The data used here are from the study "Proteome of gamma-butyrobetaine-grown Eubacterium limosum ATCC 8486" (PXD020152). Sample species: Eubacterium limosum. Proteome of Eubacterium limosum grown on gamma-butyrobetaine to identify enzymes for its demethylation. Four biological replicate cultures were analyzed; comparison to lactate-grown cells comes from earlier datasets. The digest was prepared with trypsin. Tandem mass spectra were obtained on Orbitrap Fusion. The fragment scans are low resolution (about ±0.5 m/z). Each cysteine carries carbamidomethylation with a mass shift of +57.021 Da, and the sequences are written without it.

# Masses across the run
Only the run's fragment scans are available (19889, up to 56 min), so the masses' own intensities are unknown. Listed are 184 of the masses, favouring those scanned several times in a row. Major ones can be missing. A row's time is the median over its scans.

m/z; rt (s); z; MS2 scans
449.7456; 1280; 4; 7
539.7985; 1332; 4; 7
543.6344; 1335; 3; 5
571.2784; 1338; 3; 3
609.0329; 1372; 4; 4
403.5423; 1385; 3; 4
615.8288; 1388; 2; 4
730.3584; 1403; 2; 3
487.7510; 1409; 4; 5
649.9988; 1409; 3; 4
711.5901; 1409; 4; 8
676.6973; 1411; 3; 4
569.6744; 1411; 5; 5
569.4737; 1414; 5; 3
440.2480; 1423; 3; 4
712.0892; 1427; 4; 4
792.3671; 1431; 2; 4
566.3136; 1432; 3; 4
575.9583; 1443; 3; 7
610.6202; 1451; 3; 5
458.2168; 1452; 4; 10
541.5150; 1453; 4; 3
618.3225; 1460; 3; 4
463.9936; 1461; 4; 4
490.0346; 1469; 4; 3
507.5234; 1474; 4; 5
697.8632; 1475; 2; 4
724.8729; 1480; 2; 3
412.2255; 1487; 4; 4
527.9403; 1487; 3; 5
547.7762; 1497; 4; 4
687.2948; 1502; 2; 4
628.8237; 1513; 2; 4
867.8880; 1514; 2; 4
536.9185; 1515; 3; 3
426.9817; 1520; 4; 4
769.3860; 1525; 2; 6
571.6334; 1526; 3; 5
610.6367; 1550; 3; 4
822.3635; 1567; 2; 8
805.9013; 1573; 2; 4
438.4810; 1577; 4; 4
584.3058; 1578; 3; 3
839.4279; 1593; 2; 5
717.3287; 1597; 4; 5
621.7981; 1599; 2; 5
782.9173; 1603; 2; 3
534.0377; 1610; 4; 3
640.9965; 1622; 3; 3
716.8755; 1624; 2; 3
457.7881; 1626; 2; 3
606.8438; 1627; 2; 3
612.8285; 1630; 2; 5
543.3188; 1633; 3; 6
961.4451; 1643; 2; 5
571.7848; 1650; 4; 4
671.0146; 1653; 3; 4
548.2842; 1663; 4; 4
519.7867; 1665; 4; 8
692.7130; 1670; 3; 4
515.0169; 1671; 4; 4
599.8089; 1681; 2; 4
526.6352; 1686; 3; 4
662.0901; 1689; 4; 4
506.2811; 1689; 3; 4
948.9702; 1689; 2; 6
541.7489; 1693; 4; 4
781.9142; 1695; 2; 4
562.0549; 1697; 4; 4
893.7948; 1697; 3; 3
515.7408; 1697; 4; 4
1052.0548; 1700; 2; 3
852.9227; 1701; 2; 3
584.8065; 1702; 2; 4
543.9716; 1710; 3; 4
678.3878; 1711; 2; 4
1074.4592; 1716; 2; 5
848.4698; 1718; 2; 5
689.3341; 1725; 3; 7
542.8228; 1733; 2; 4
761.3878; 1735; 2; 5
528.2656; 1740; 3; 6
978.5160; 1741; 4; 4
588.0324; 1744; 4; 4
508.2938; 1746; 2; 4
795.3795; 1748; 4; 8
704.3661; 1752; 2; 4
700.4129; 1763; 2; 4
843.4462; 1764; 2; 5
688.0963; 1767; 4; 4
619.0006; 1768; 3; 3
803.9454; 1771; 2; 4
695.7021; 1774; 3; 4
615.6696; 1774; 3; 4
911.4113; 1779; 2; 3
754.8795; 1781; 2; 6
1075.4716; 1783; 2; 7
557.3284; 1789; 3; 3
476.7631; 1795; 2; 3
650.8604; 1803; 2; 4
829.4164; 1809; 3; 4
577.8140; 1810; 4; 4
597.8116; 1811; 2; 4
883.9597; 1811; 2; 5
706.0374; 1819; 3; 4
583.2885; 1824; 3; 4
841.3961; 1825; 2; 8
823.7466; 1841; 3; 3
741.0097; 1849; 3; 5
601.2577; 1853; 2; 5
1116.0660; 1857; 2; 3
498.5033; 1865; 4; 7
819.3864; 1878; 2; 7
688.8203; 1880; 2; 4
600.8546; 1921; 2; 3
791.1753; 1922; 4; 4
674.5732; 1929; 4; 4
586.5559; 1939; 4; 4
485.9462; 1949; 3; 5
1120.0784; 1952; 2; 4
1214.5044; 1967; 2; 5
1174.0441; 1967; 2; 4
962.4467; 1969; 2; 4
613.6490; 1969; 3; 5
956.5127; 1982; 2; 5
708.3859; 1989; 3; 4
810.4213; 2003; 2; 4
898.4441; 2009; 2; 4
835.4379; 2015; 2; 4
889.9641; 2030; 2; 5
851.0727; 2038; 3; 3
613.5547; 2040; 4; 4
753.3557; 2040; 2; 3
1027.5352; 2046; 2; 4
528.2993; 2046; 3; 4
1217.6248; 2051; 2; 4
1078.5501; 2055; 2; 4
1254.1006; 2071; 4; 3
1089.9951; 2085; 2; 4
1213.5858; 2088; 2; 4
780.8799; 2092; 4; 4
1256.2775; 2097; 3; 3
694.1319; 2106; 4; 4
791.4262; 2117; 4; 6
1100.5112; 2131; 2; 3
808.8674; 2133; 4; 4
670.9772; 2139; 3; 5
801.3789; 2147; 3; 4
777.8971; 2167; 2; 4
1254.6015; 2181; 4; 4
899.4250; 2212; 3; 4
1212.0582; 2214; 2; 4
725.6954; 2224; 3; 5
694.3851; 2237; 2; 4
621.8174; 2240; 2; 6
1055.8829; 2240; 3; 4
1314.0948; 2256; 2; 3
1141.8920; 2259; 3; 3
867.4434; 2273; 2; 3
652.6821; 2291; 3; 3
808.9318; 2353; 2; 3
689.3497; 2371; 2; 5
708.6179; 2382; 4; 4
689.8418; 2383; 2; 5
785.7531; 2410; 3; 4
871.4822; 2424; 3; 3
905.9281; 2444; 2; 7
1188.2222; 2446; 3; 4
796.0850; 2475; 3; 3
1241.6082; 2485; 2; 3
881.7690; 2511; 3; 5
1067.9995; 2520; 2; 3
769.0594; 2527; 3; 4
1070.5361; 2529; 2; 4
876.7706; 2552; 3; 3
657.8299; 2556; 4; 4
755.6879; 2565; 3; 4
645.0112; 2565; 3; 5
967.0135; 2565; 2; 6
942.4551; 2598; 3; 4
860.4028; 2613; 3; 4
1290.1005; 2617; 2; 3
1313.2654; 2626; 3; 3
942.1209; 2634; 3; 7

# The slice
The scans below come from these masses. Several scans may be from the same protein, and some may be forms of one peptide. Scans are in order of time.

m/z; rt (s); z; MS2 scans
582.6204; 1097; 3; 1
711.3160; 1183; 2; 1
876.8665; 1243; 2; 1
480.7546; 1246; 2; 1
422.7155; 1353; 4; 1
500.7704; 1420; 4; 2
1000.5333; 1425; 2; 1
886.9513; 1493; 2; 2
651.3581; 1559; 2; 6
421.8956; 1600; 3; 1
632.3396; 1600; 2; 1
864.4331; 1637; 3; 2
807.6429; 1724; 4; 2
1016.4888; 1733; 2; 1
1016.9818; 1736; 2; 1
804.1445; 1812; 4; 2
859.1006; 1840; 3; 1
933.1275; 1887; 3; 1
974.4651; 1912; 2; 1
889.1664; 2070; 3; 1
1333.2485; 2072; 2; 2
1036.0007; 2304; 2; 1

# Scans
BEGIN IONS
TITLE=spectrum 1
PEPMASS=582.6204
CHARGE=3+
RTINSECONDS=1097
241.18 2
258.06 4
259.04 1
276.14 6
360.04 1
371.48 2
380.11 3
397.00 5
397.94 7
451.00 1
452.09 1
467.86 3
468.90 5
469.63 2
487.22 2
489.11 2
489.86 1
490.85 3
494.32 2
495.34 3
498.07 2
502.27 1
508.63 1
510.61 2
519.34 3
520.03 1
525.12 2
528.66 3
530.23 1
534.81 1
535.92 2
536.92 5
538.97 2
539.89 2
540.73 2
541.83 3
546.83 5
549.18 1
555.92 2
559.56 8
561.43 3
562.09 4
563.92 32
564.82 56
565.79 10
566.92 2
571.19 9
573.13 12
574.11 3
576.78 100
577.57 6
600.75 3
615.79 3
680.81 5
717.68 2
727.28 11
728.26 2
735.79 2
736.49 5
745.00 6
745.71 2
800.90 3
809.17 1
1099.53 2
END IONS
Potential peptides:
  EQEEIKTEEKPEEK (99%)
Source protein: Uncharacterized protein (B2M23_08210, A0AAC9QTC2)
Fragment ions: y2 = 276.14 | y8(2+) = 495.34 | y9(2+) = 559.56 | y10(2+) = 615.79 | y12(2+) = 745.00 | b8(2+) = 494.32 | b12-H2O(2+) or b12-NH3(2+) = 727.28 | p-H2O(3+) = 576.78

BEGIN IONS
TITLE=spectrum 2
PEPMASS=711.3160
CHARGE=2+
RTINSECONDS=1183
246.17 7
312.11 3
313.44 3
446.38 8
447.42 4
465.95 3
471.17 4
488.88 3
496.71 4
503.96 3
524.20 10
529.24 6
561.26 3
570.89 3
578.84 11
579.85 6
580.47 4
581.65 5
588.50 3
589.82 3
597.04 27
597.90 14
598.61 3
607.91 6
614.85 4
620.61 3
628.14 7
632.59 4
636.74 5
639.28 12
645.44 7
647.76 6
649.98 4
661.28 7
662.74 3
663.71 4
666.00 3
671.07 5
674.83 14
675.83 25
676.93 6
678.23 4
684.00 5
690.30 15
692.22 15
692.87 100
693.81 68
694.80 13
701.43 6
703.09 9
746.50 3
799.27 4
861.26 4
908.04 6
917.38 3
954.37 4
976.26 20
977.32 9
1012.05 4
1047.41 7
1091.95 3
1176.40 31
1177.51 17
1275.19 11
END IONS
Potential peptides:
  MEREDAEDAEVK (99%)
Source protein: Phasin family protein (B2M23_01605, A0AAC9QRB7)
Fragment ions: y2 = 246.17 | y4 = 446.38 | y5 = 561.26 | y6 = 690.30 | b5 = 661.28 | b7 = 861.26 | b8 = 976.26 | b9 = 1047.41 | b9(2+) = 524.20 | b10 = 1176.40 | b4-NH3 = 529.24 | p-NH3(2+) = 703.09 | b8+i = 977.32 | b10+i = 1177.51

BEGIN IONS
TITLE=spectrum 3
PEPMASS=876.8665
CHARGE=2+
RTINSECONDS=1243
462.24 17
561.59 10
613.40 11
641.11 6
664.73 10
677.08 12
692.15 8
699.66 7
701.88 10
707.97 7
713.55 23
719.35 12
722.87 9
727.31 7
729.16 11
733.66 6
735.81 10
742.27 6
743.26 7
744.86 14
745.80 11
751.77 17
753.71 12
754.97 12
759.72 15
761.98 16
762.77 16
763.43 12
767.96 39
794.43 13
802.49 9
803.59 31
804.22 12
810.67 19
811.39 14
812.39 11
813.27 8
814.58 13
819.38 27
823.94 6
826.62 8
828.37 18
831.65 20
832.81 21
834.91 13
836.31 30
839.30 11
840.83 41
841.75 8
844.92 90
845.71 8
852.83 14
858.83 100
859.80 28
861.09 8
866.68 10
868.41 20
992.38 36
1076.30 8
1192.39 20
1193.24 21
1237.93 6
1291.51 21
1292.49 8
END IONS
Potential peptides:
  M(ox)EREDAEDAEVKDAE (90%)
Source protein: Phasin family protein (B2M23_01605, A0AAC9QRB7)
Fragment ions: y4 = 462.24 | y10 = 1076.30 | b5 = 677.08 | b8 = 992.38 | b10 = 1192.39 | b11 = 1291.51 | b13(2+) = 767.96 | y7-H2O = 743.26 | y14(2+) or b14(2+) = 803.59 | b11+i = 1292.49

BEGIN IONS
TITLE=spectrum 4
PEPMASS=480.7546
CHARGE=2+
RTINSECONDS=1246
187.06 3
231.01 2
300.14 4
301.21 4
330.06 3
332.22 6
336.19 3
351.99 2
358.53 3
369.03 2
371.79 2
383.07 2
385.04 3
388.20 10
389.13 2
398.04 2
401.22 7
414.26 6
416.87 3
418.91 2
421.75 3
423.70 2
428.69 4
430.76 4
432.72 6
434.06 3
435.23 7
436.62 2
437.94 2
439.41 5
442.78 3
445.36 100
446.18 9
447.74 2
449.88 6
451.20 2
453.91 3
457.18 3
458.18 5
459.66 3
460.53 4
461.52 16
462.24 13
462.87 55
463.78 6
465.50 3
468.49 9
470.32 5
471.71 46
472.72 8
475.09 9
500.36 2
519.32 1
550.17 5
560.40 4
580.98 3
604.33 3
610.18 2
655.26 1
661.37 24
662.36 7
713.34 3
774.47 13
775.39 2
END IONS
Potential peptides:
  GELTVEQGK (99%)
Source protein: Phasin family protein (B2M23_01605, A0AAC9QRB7)
Fragment ions: y3 = 332.22 | y5 = 560.40 | y6 = 661.37 | y7 = 774.47 | y7(2+) = 388.20 | b2 = 187.06 | b3 = 300.14 | b4 = 401.22 | p-H2O(2+) = 471.71 | y6+i = 662.36 | y7+i = 775.39

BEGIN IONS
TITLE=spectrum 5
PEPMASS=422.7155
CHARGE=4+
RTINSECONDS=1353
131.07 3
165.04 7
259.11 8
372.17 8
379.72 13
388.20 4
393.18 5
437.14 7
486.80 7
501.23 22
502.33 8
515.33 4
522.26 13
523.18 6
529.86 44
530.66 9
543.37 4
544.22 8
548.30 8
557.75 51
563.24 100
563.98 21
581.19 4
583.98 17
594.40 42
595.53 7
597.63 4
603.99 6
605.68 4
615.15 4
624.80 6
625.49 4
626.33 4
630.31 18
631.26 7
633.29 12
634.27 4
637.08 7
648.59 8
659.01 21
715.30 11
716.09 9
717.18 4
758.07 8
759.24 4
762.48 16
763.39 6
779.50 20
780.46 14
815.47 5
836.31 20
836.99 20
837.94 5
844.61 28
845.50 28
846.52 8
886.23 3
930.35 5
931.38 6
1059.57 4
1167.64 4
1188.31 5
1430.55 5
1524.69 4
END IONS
Potential peptides: not identified

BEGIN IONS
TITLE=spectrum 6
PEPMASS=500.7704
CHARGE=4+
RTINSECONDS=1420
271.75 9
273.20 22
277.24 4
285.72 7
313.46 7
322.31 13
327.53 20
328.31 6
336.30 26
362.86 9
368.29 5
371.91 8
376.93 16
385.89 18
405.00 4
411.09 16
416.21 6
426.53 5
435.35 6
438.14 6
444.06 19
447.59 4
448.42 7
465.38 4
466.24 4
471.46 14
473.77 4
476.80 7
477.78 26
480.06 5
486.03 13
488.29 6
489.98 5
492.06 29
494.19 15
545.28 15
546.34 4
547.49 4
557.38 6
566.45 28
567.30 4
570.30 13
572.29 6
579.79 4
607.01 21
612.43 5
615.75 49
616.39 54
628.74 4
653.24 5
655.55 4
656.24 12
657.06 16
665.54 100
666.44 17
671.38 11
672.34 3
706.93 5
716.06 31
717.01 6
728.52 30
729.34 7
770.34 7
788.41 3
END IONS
Potential peptides:
  VKENVTVVVKDDEPSVDK (99%)
Source protein: Phasin family protein (B2M23_01605, A0AAC9QRB7)
Fragment ions: y5 = 545.28 | y5(2+) = 273.20 | y10(2+) = 566.45 | y11(2+) = 615.75 | y11(3+) = 411.09 | y12(2+) = 665.54 | y13(2+) = 716.06 | y13(3+) = 477.78 | b5 = 570.30 | b6 = 671.38 | b6(2+) = 336.30 | b7 = 770.34 | b7(2+) = 385.89 | b13(2+) = 728.52 | y6-H2O or y12-H2O(2+) = 656.24 | y5+i = 546.34 | b6+i = 672.34

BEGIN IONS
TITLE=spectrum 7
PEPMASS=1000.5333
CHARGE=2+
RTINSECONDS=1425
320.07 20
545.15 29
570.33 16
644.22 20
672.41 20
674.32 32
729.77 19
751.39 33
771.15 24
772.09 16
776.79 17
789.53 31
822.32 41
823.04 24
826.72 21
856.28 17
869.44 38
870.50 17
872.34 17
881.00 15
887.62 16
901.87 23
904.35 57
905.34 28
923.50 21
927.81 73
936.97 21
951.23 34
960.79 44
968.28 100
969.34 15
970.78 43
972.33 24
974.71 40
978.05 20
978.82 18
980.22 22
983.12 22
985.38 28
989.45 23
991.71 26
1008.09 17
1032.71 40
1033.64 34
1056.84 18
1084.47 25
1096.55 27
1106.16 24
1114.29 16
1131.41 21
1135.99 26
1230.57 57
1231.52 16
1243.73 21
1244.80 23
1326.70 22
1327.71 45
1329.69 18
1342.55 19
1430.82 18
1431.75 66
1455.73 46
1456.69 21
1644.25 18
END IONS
Potential peptides:
  VKENVTVVVKDDEPSVDK (99%)
Source protein: Phasin family protein (B2M23_01605, A0AAC9QRB7)
Fragment ions: y5 = 545.15 | y6 = 674.32 | y7 = 789.53 | y8 = 904.35 | y9 = 1032.71 | y10 = 1131.41 | y11 = 1230.57 | y12 = 1329.69 | y13 = 1430.82 | y15(2+) = 822.32 | y17(2+) = 951.23 | b5 = 570.33 | b8 = 869.44 | b10 = 1096.55 | b12 = 1326.70 | b13 = 1455.73 | p-H2O(2+) = 991.71 | b8+i = 870.50 | y8+i = 905.34 | y11+i = 1231.52 | b13+i = 1456.69

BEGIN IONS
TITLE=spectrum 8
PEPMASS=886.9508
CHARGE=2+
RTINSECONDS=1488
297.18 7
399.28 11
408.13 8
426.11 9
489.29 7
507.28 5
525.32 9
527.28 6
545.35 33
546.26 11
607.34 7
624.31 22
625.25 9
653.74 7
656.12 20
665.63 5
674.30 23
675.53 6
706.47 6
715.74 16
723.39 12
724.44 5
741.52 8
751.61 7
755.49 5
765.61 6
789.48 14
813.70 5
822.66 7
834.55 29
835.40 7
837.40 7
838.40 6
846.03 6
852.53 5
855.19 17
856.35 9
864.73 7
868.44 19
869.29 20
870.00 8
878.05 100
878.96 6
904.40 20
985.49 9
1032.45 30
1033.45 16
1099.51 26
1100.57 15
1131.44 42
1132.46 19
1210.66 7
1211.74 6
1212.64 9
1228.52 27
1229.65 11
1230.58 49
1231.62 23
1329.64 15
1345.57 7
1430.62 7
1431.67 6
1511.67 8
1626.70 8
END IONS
Compared with scan 7, the neutral mass is about 227.17 Da lighter. Recurring here: that scan's y7, y8, y9, y10, y11, y12, y13 and y15(2+). Moved by the same mass: scan 7's b12 to 1099.51 (b10 here), b13 to 1228.52 (b11 here).
Potential peptides:
  ENVTVVVKDDEPSVDK (99%)
Source protein: Phasin family protein (B2M23_01605, A0AAC9QRB7)
Fragment ions: y5 = 545.35 | y6 = 674.30 | y7 = 789.48 | y8 = 904.40 | y9 = 1032.45 | y10 = 1131.44 | y11 = 1230.58 | y12 = 1329.64 | y13 = 1430.62 | y13(2+) = 715.74 | y14(2+) = 765.61 | y15(2+) = 822.66 | b7 = 741.52 | b10 = 1099.51 | b11 = 1228.52 | b14 = 1511.67 | b15 = 1626.70 | y5-H2O = 527.28 | y11-H2O = 1212.64 | b4-H2O = 426.11 | b5-H2O = 525.32 | b6-H2O = 624.31 | b7-H2O = 723.39 | b8-NH3 = 852.53 | b11-H2O = 1210.66 | p-H2O(2+) = 878.05 | y5+i = 546.26 | y9+i = 1033.45 | b10+i = 1100.57 | y10+i = 1132.46 | b11-H2O+i = 1211.74 | b11+i = 1229.65 | y11+i = 1231.62 | y13+i = 1431.67

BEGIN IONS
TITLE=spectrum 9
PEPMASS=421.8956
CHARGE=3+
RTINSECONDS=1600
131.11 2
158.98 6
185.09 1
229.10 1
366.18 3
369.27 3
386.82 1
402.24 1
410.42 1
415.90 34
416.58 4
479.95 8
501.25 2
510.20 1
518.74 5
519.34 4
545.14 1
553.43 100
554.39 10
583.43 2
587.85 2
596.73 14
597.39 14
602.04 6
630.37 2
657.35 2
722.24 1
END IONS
Potential peptides:
  ASFNLGEELRK (99%)
Source protein: Phasin family protein (B2M23_01605, A0AAC9QRB7)
Fragment ions: y6(2+) = 366.18 | y8(2+) = 479.95 | y9(2+) = 553.43 | y9(3+) = 369.27 | y10(2+) = 596.73 | b2 = 158.98 | y5-NH3 = 657.35 | a2 = 131.11

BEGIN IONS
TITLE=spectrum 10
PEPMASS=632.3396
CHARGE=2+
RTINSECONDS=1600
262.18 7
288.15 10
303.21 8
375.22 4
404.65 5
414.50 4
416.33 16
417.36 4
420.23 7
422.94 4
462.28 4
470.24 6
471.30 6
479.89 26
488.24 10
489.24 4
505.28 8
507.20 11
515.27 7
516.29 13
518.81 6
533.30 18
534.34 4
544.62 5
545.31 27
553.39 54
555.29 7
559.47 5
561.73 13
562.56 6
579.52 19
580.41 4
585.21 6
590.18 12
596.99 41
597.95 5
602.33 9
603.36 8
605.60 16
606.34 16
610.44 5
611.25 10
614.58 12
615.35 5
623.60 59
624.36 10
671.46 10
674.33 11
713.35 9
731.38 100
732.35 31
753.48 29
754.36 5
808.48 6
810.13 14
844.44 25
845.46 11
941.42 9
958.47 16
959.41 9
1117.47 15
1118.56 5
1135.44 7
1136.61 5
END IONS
Same neutral mass as scan 9, in a different charge state and at about the same time. Shared peaks include that scan's y8(2+), y9(2+) and y10(2+).
Potential peptides:
  ASFNLGEELRK (99%)
Source protein: Phasin family protein (B2M23_01605, A0AAC9QRB7)
Fragment ions: y2 = 303.21 | y3 = 416.33 | y4 = 545.31 | y5 = 674.33 | y6 = 731.38 | y7 = 844.44 | y7(2+) = 422.94 | y8 = 958.47 | y8(2+) = 479.89 | y9(2+) = 553.39 | y10(2+) = 596.99 | b4 = 420.23 | b5 = 533.30 | b6 = 590.18 | b10 = 1117.47 | y6-H2O = 713.35 | y8-NH3 = 941.42 | b3-H2O = 288.15 | b5-H2O = 515.27 | b5-NH3 = 516.29 | a5 = 505.28 | p-H2O(2+) = 623.60 | y3+i = 417.36 | b5+i = 534.34 | y6+i = 732.35 | y7+i = 845.46 | y8+i = 959.41 | b10+i = 1118.56

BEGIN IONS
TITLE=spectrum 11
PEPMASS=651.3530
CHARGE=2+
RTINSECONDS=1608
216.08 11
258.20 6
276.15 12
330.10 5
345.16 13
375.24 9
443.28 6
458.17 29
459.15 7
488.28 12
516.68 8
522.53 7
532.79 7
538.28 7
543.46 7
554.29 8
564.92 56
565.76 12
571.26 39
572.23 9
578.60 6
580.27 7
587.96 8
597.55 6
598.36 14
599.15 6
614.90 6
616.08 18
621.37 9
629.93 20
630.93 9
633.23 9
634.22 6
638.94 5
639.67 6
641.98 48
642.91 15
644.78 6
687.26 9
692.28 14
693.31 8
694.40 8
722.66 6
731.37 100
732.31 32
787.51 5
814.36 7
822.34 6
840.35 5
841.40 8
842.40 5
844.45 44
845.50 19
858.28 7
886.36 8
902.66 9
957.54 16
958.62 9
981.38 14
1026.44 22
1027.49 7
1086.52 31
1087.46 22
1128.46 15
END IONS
Potential peptides:
  SQELIN(deam)QLVEK (98%)
Source protein: Phasin family protein (B2M23_01605, A0AAC9QRB7)
Fragment ions: y2 = 276.15 | y3 = 375.24 | y4 = 488.28 | y6 = 731.37 | y7 = 844.45 | y8 = 957.54 | y9 = 1086.52 | b2 = 216.08 | b3 = 345.16 | b4 = 458.17 | b5 = 571.26 | b7 = 814.36 | b9 = 1026.44 | y2-H2O = 258.20 | y5-H2O = 598.36 | b5-NH3 = 554.29 | p-H2O(2+) = 641.98 | b4+i = 459.15 | b5+i = 572.23 | y6+i = 732.31 | y7+i = 845.50 | y8+i = 958.62 | b9+i = 1027.49 | y9+i = 1087.46

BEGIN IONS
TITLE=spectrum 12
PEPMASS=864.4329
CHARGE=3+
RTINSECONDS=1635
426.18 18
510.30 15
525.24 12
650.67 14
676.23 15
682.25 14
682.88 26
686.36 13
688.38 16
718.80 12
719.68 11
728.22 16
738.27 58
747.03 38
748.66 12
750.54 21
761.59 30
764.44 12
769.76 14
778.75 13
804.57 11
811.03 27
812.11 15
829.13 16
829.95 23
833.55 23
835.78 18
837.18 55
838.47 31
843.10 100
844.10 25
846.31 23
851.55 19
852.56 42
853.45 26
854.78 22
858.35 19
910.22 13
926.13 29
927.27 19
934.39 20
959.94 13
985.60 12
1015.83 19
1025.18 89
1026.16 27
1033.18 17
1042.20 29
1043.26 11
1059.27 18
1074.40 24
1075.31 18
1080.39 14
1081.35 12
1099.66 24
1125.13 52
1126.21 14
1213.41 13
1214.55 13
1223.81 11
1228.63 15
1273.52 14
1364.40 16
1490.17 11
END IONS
Against scan 8, the neutral mass is about 818.39 Da heavier. Recurring here: that scan's b10 and b11. Moved by the same mass, divided by the ion's charge: scan 8's y13(2+) to 1125.13 (y20(2+) here).
Potential peptides:
  ENVTVVVKDDEPSVDKVVETM(ox)DK (99%)
Source protein: Phasin family protein (B2M23_01605, A0AAC9QRB7)
Fragment ions: y4 = 510.30 | y6 = 738.27 | y7 = 837.18 | y9 = 1080.39 | y12(2+) = 682.25 | y13(2+) = 747.03 | y14(2+) = 804.57 | y16(2+) = 926.13 | y18(2+) = 1025.18 | y19(2+) = 1074.40 | y20(2+) = 1125.13 | y20(3+) = 750.54 | b10 = 1099.66 | b11 = 1228.63 | b5-H2O = 525.24 | b8-H2O = 851.55

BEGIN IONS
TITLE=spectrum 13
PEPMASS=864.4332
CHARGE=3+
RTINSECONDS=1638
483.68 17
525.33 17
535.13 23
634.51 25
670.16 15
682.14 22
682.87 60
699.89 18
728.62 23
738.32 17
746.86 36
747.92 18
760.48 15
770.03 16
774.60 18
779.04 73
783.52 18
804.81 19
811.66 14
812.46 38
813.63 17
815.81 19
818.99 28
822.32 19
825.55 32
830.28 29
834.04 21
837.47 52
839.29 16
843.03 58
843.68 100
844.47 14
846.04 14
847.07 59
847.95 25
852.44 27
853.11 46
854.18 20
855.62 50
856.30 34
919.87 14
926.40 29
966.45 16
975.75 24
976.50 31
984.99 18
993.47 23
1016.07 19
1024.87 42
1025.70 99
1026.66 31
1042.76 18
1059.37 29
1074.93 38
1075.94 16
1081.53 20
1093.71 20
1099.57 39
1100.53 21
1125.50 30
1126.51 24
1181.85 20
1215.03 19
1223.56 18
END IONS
The same precursor as scan 12 and at about the same time. Shared peaks include scan 12's b10, y6, y7, y13(2+), y16(2+), y18(2+) and y20(2+).
Potential peptides:
  ENVTVVVKDDEPSVDKVVETM(ox)DK (99%)
Source protein: Phasin family protein (B2M23_01605, A0AAC9QRB7)
Fragment ions: y6 = 738.32 | y7 = 837.47 | y13(2+) = 746.86 | y16(2+) = 926.40 | y17(2+) = 975.75 | y18(2+) = 1024.87 | y19(2+) = 1074.93 | y20(2+) = 1125.50 | b10 = 1099.57 | b5-H2O = 525.33 | b8-NH3 = 852.44 | b10-H2O = 1081.53 | y14(2+) or b15-H2O(2+) = 804.81 | b9-H2O or y17-H2O(2+) = 966.45 | b10+i = 1100.53

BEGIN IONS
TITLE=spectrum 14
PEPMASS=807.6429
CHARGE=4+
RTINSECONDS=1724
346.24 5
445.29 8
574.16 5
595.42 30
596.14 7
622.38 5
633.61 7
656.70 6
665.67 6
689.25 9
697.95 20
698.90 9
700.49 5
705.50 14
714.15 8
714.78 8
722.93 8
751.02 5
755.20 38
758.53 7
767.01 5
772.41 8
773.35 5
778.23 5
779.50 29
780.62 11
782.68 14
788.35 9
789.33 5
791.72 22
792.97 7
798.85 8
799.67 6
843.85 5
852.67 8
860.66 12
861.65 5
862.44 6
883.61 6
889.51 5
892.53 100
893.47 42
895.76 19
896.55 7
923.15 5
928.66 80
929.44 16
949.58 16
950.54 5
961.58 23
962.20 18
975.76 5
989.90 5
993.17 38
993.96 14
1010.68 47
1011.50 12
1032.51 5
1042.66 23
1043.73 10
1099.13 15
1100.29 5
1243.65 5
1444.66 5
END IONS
Potential peptides:
  TPFVVEDDKIVSNPEYGATM(ox)INTEKEER (99%)
Source protein: Uncharacterized protein (B2M23_08210, A0AAC9QTC2)
Fragment ions: y12(2+) = 697.95 | y13(2+) = 779.50 | y14(2+) = 843.85 | y15(2+) = 892.53 | y15(3+) = 595.42 | y16(2+) = 949.58 | y17(2+) = 993.17 | y18(2+) = 1042.66 | y19(2+) = 1099.13 | y22(3+) = 852.67 | y23(3+) = 895.76 | y24(3+) = 928.66 | y25(3+) = 961.58 | y26(3+) = 1010.68 | b3 = 346.24 | b4 = 445.29 | b7 = 788.35 | b11 = 1243.65 | b11(2+) = 622.38 | b13 = 1444.66 | b13(2+) = 722.93 | b7+i = 789.33

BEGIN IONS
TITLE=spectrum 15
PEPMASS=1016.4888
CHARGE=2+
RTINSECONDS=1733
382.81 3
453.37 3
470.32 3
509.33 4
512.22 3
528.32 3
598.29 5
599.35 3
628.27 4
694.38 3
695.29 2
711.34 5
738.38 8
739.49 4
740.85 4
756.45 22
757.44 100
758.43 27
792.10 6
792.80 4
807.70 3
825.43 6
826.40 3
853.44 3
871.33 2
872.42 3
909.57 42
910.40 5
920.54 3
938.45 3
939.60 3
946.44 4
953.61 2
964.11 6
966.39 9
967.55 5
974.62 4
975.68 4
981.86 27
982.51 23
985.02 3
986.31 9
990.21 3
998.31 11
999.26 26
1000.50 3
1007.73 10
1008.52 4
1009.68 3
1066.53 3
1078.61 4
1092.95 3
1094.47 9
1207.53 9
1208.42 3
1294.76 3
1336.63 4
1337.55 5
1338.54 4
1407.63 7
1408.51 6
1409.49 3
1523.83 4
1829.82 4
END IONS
Potential peptides:
  LTPEAIAEIQNNGGDSSMGK (99%)
Source protein: Uncharacterized protein (B2M23_08210, A0AAC9QTC2)
Fragment ions: y5 = 509.33 | y8 = 738.38 | y10 = 966.39 | y11 = 1094.47 | y12 = 1207.53 | y13 = 1336.63 | y14 = 1407.63 | y18(2+) = 909.57 | b5 = 512.22 | b8 = 825.43 | b9 = 938.45 | b10 = 1066.53 | b12 = 1294.76 | b15 = 1523.83 | b9-H2O = 920.54 | p-H2O(2+) = 1007.73 | y8+i = 739.49 | b8+i = 826.40 | y10+i = 967.55 | y12+i = 1208.42 | y14+i = 1408.51

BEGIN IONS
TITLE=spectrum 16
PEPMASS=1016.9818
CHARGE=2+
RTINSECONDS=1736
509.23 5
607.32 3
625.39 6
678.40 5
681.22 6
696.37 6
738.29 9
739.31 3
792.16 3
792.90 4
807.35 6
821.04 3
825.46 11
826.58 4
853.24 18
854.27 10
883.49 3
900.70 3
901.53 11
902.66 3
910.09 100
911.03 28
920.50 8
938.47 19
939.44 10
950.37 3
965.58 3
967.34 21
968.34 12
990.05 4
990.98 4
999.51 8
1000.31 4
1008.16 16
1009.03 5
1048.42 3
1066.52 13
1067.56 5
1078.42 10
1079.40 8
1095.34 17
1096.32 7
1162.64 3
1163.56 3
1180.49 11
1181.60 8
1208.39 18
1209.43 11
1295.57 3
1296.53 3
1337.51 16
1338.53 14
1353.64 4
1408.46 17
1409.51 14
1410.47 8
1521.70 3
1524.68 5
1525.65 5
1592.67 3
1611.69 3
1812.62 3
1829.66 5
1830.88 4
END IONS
Compared with scan 15, the neutral mass is about 0.99 Da heavier. Shared peaks include that scan's b8, b9, b10, y5 and y8.
Potential peptides:
  LTPEAIAEIQNN(deam)GGDSSMGK (98%)
Source protein: Uncharacterized protein (B2M23_08210, A0AAC9QTC2)
Fragment ions: y5 = 509.23 | y7 = 681.22 | y8 = 738.29 | y9 = 853.24 | y10 = 967.34 | y11 = 1095.34 | y12 = 1208.39 | y13 = 1337.51 | y14 = 1408.46 | y15 = 1521.70 | y16 = 1592.67 | y18(2+) = 910.09 | b6 = 625.39 | b7 = 696.37 | b8 = 825.46 | b9 = 938.47 | b10 = 1066.52 | b11 = 1180.49 | b12 = 1295.57 | b15 = 1524.68 | b16 = 1611.69 | b18 = 1829.66 | y10-NH3 = 950.37 | y11-NH3 = 1078.42 | b6-H2O = 607.32 | b7-H2O = 678.40 | b8-H2O = 807.35 | b9-H2O = 920.50 | b10-H2O = 1048.42 | b11-H2O = 1162.64 | p-H2O(2+) = 1008.16 | y8+i = 739.31 | b8+i = 826.58 | y9+i = 854.27 | b9+i = 939.44 | y10+i = 968.34 | b10+i = 1067.56 | y11-NH3+i = 1079.40 | y11+i = 1096.32 | b11+i = 1181.60 | y12+i = 1209.43 | y13+i = 1338.53 | y14+i = 1409.51 | b15+i = 1525.65

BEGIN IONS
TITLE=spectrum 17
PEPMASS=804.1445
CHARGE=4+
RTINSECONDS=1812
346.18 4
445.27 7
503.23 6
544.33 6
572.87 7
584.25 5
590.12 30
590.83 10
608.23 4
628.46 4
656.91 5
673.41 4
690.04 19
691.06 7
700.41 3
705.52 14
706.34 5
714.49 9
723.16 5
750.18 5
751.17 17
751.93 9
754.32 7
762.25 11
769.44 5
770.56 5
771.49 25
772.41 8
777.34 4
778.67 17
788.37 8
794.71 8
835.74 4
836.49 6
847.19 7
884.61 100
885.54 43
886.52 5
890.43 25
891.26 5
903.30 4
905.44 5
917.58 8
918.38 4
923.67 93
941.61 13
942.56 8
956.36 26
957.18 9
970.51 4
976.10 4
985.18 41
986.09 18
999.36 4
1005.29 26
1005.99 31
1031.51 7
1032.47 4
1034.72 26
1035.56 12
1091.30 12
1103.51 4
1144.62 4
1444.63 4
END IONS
Potential peptides:
  TPFVVEDDKIVSNPEYGATMINTEKEER via the M+2 peak (98%)
Source protein: Uncharacterized protein (B2M23_08210, A0AAC9QTC2)
Fragment ions: y7 = 905.44 | y15(2+) = 884.61 | y15(3+) = 590.12 | y16(2+) = 941.61 | y17(2+) = 985.18 | y18(2+) = 1034.72 | y19(2+) = 1091.30 | y23(3+) = 890.43 | y25(3+) = 956.36 | y26(3+) = 1005.29 | b3 = 346.18 | b4 = 445.27 | b5 = 544.33 | b7 = 788.37 | b8 = 903.30 | b9 = 1031.51 | b10 = 1144.62 | b10(2+) = 572.87 | b13 = 1444.63 | y12(2+) or y18(3+) = 690.04 | b14(2+) or y13(2+) = 771.49 | b9+i = 1032.47

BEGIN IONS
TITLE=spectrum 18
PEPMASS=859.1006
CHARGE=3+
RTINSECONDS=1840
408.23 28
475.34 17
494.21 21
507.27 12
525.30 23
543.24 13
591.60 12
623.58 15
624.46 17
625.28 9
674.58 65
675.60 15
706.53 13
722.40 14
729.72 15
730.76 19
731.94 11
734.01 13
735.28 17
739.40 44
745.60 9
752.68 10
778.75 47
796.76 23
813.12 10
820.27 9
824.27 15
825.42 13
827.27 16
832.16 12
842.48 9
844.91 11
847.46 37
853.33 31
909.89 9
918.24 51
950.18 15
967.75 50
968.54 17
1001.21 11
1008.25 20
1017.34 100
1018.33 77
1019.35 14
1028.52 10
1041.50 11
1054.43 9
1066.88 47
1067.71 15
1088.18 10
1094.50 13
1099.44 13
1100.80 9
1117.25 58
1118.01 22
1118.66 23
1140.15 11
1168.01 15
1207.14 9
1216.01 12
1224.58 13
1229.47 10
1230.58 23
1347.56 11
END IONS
Compared with scan 12, the neutral mass is about 16.00 Da lighter. The peaks in common include that scan's b10. Shifted by that mass, divided by the ion's charge: that scan's y4 to 494.21, y6 to 722.40, y12(2+) to 674.58, y14(2+) to 796.76, y16(2+) to 918.24.
Potential peptides:
  ENVTVVVKDDEPSVDKVVETMDK (99%)
Source protein: Phasin family protein (B2M23_01605, A0AAC9QRB7)
Fragment ions: y4 = 494.21 | y6 = 722.40 | y8(2+) = 475.34 | y12 = 1347.56 | y12(2+) = 674.58 | y14(2+) = 796.76 | y16(2+) = 918.24 | y17(2+) = 967.75 | y18(2+) = 1017.34 | y19(2+) = 1066.88 | y20(2+) = 1117.25 | b5 = 543.24 | b10 = 1099.44 | b19(2+) = 1041.50 | p-H2O(3+) = 853.33

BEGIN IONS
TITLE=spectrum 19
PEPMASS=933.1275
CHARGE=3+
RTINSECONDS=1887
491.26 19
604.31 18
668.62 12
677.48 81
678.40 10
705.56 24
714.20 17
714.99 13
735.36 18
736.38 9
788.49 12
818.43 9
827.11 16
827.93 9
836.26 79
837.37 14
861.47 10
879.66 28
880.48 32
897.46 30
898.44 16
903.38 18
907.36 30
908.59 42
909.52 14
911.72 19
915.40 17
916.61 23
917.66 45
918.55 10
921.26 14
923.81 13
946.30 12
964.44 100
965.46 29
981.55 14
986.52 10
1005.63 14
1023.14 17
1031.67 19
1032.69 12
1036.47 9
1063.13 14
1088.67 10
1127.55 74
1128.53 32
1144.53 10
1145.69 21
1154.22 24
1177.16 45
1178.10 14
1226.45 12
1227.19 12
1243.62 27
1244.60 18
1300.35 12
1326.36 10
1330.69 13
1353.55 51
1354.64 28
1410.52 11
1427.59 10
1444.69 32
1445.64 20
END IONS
Against scan 14, this peptide measures about 430.18 Da lighter. The peaks in common include scan 14's b7, b11 and b13. Shifted by that mass, divided by the ion's charge: scan 14's y15(2+) to 677.48 (y12(2+) here).
Potential peptides:
  TPFVVEDDKIVSNPEYGATMINTEK (99%)
Source protein: Uncharacterized protein (B2M23_08210, A0AAC9QTC2)
Fragment ions: y4 = 491.26 | y5 = 604.31 | y6 = 735.36 | y8 = 907.36 | y9 = 964.44 | y10 = 1127.55 | y12 = 1353.55 | y12(2+) = 677.48 | y18(2+) = 1005.63 | y19(2+) = 1063.13 | y21(2+) = 1177.16 | y23(2+) = 1300.35 | b7 = 788.49 | b8 = 903.38 | b10 = 1144.53 | b11 = 1243.62 | b12 = 1330.69 | b13 = 1444.69 | b16(2+) = 917.66 | b18(2+) = 981.55 | b21(2+) = 1154.22 | b24(2+) = 1326.36 | b16-H2O(2+) = 908.59 | b19-H2O(2+) = 1023.14 | b20-H2O(2+) = 1088.67 | y7 or b15(2+) = 836.26 | y6+i = 736.38 | y9+i = 965.46 | y10+i = 1128.53 | b11+i = 1244.60 | y12+i = 1354.64 | b13+i = 1445.64

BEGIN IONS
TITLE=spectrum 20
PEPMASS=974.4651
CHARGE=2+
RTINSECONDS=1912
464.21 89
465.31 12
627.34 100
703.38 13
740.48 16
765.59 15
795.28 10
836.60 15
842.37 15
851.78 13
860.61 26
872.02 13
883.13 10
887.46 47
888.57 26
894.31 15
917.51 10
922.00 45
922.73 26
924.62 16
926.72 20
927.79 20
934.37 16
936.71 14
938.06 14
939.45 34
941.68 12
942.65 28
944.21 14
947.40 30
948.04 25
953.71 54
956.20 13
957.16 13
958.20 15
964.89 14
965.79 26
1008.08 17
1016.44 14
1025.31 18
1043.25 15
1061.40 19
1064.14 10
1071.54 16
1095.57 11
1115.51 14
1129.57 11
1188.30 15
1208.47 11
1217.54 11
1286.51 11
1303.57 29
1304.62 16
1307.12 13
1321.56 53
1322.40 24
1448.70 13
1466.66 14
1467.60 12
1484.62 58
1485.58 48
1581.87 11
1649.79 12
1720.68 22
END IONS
Potential peptides:
  VQACEGSTDIFIYPGYK (99%)
Source protein: S-adenosylmethionine:tRNA ribosyltransferase-isomerase (queA, A0ABT5UKH0)
Fragment ions: y4 = 464.21 | y5 = 627.34 | y6 = 740.48 | y7 = 887.46 | y9 = 1115.51 | y14 = 1649.79 | y15 = 1720.68 | b10 = 1061.40 | b11 = 1208.47 | b12 = 1321.56 | b13 = 1484.62 | b13-H2O = 1466.66 | y11 or b12-H2O = 1303.57 | y4+i = 465.31 | y7+i = 888.57 | b12+i = 1322.40 | b13+i = 1485.58

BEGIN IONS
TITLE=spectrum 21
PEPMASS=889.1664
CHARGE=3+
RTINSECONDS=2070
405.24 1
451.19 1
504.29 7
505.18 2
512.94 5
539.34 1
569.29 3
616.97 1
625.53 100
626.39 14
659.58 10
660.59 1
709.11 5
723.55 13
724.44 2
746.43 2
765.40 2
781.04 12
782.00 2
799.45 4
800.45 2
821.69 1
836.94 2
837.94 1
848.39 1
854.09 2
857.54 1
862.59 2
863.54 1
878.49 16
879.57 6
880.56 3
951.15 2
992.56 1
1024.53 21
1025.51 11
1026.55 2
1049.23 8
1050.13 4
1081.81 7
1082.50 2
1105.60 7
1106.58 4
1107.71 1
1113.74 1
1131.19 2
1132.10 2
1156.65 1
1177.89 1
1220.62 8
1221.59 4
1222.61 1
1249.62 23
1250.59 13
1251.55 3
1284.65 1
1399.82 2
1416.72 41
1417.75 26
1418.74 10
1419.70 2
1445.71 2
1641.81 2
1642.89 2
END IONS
Potential peptides:
  VVIQEPVINIDPVPQPQPVVVEEK (99%)
Source protein: Uncharacterized protein (B2M23_08210, A0AAC9QTC2)
Fragment ions: y4 = 504.29 | y7 = 799.45 | y9 = 1024.53 | y9(2+) = 512.94 | y11 = 1249.62 | y11(2+) = 625.53 | y13 = 1445.71 | y13(2+) = 723.55 | y14(2+) = 781.04 | y19(2+) = 1049.23 | b5 = 569.29 | b8 = 878.49 | b10 = 1105.60 | b11 = 1220.62 | b12(2+) = 659.58 | b13 = 1416.72 | b13(2+) = 709.11 | b15 = 1641.81 | b20(2+) = 1081.81 | y4+i = 505.18 | y7+i = 800.45 | b8+i = 879.57 | y9+i = 1025.51 | b10+i = 1106.58 | b11+i = 1221.59 | y11+i = 1250.59 | b13+i = 1417.75 | b15+i = 1642.89

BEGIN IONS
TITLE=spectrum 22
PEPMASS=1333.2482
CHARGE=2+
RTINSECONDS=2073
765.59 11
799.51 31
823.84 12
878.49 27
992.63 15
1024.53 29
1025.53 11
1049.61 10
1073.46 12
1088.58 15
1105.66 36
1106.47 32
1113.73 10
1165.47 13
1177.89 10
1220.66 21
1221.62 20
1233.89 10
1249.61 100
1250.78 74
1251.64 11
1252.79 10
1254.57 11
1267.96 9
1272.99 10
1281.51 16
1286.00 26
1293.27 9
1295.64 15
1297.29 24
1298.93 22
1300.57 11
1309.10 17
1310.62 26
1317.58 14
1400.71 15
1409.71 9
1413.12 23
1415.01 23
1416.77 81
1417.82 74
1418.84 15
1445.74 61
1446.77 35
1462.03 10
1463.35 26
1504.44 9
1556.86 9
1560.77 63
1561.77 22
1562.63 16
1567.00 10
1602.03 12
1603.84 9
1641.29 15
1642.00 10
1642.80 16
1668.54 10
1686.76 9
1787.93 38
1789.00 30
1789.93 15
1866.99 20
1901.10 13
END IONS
Same neutral mass as scan 21, at another charge and at about the same time. The peaks in common include that scan's b10, b11, b13, b15, y7, y9, y11 and y13.
Potential peptides:
  VVIQEPVINIDPVPQPQPVVVEEK (99%)
Source protein: Uncharacterized protein (B2M23_08210, A0AAC9QTC2)
Fragment ions: y7 = 799.51 | y9 = 1024.53 | y11 = 1249.61 | y13 = 1445.74 | y14 = 1560.77 | y16 = 1787.93 | y17 = 1901.10 | y20(2+) = 1113.73 | y21(2+) = 1177.89 | b8 = 878.49 | b9 = 992.63 | b10 = 1105.66 | b11 = 1220.66 | b12 = 1317.58 | b13 = 1416.77 | b15 = 1642.00 | b17 = 1866.99 | b10-NH3 = 1088.58 | y9+i = 1025.53 | b10+i = 1106.47 | b11+i = 1221.62 | y11+i = 1250.78 | b13+i = 1417.82 | y13+i = 1446.77 | y14+i = 1561.77 | y16+i = 1789.00

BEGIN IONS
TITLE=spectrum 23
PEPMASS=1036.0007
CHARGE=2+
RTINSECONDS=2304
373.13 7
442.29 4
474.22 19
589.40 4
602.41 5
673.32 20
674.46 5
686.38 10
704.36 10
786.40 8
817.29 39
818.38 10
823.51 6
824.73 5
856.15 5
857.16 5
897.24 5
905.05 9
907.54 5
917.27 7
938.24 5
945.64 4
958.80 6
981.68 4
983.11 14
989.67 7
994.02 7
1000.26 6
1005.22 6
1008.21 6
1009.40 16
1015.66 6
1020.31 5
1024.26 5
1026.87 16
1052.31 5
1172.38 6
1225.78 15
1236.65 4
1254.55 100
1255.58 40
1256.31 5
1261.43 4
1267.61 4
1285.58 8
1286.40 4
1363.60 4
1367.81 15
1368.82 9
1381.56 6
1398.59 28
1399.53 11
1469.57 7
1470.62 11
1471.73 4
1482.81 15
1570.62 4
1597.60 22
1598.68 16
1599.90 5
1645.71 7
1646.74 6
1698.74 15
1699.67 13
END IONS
Potential peptides:
  DFYYDLPEELIAQTPEK (99%)
Source protein: S-adenosylmethionine:tRNA ribosyltransferase-isomerase (queA, A0ABT5UKH0)
Fragment ions: y3 = 373.13 | y4 = 474.22 | y5 = 602.41 | y6 = 673.32 | y7 = 786.40 | y11 = 1254.55 | y12 = 1367.81 | y13 = 1482.81 | y14 = 1645.71 | y14(2+) = 823.51 | y15(2+) = 905.05 | b5 = 704.36 | b6 = 817.29 | b9 = 1172.38 | b10 = 1285.58 | b11 = 1398.59 | b12 = 1469.57 | b13 = 1597.60 | b14 = 1698.74 | y11-H2O = 1236.65 | b10-H2O = 1267.61 | b11-NH3 = 1381.56 | p-H2O(2+) = 1026.87 | y6+i = 674.46 | b6+i = 818.38 | y11+i = 1255.58 | b10+i = 1286.40 | y12+i = 1368.82 | b11+i = 1399.53 | b13+i = 1598.68 | y14+i = 1646.74 | b14+i = 1699.67

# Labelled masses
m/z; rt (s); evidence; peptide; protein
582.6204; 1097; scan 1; EQEEIKTEEKPEEK; Uncharacterized protein (A0AAC9QTC2)
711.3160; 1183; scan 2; MEREDAEDAEVK; Phasin family protein (A0AAC9QRB7)
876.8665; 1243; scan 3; M(ox)EREDAEDAEVKDAE; Phasin family protein (A0AAC9QRB7)
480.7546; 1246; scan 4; GELTVEQGK; Phasin family protein (A0AAC9QRB7)
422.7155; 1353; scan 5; unlabelled; -
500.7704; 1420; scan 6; VKENVTVVVKDDEPSVDK; Phasin family protein (A0AAC9QRB7)
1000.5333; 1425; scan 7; VKENVTVVVKDDEPSVDK; Phasin family protein (A0AAC9QRB7)
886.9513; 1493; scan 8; ENVTVVVKDDEPSVDK; Phasin family protein (A0AAC9QRB7)
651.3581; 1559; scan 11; SQELIN(deam)QLVEK; Phasin family protein (A0AAC9QRB7)
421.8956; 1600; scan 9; ASFNLGEELRK; Phasin family protein (A0AAC9QRB7)
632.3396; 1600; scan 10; ASFNLGEELRK; Phasin family protein (A0AAC9QRB7)
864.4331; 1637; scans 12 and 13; ENVTVVVKDDEPSVDKVVETM(ox)DK; Phasin family protein (A0AAC9QRB7)
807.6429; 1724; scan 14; TPFVVEDDKIVSNPEYGATM(ox)INTEKEER; Uncharacterized protein (A0AAC9QTC2)
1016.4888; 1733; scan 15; LTPEAIAEIQNNGGDSSMGK; Uncharacterized protein (A0AAC9QTC2)
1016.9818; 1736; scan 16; LTPEAIAEIQNN(deam)GGDSSMGK; Uncharacterized protein (A0AAC9QTC2)
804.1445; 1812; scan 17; TPFVVEDDKIVSNPEYGATMINTEKEER via the M+2 peak; Uncharacterized protein (A0AAC9QTC2)
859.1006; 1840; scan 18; ENVTVVVKDDEPSVDKVVETMDK; Phasin family protein (A0AAC9QRB7)
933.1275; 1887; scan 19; TPFVVEDDKIVSNPEYGATMINTEK; Uncharacterized protein (A0AAC9QTC2)
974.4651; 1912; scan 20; VQACEGSTDIFIYPGYK; queA
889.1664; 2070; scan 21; VVIQEPVINIDPVPQPQPVVVEEK; Uncharacterized protein (A0AAC9QTC2)
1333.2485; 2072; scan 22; VVIQEPVINIDPVPQPQPVVVEEK; Uncharacterized protein (A0AAC9QTC2)
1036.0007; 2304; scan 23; DFYYDLPEELIAQTPEK; queA

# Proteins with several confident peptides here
- Scans 1, 14, 15, 16, 17, 19, 21 and 22: 5 peptides of Uncharacterized protein (B2M23_08210, A0AAC9QTC2). These scans cover residues 257-276, 339-352 and 358-409 of its 572 residues.
- Scans 2, 3, 4, 6, 7, 8, 9, 10, 11, 12, 13 and 18: 8 peptides of Phasin family protein (B2M23_01605, A0AAC9QRB7). These scans cover residues 2-12, 28-47, 61-85 and 101-115 of its 115 residues.
- Scans 20 and 23: 2 peptides of S-adenosylmethionine:tRNA ribosyltransferase-isomerase (queA, A0ABT5UKH0). These scans cover residues 8-24 and 273-289 of its 344 residues.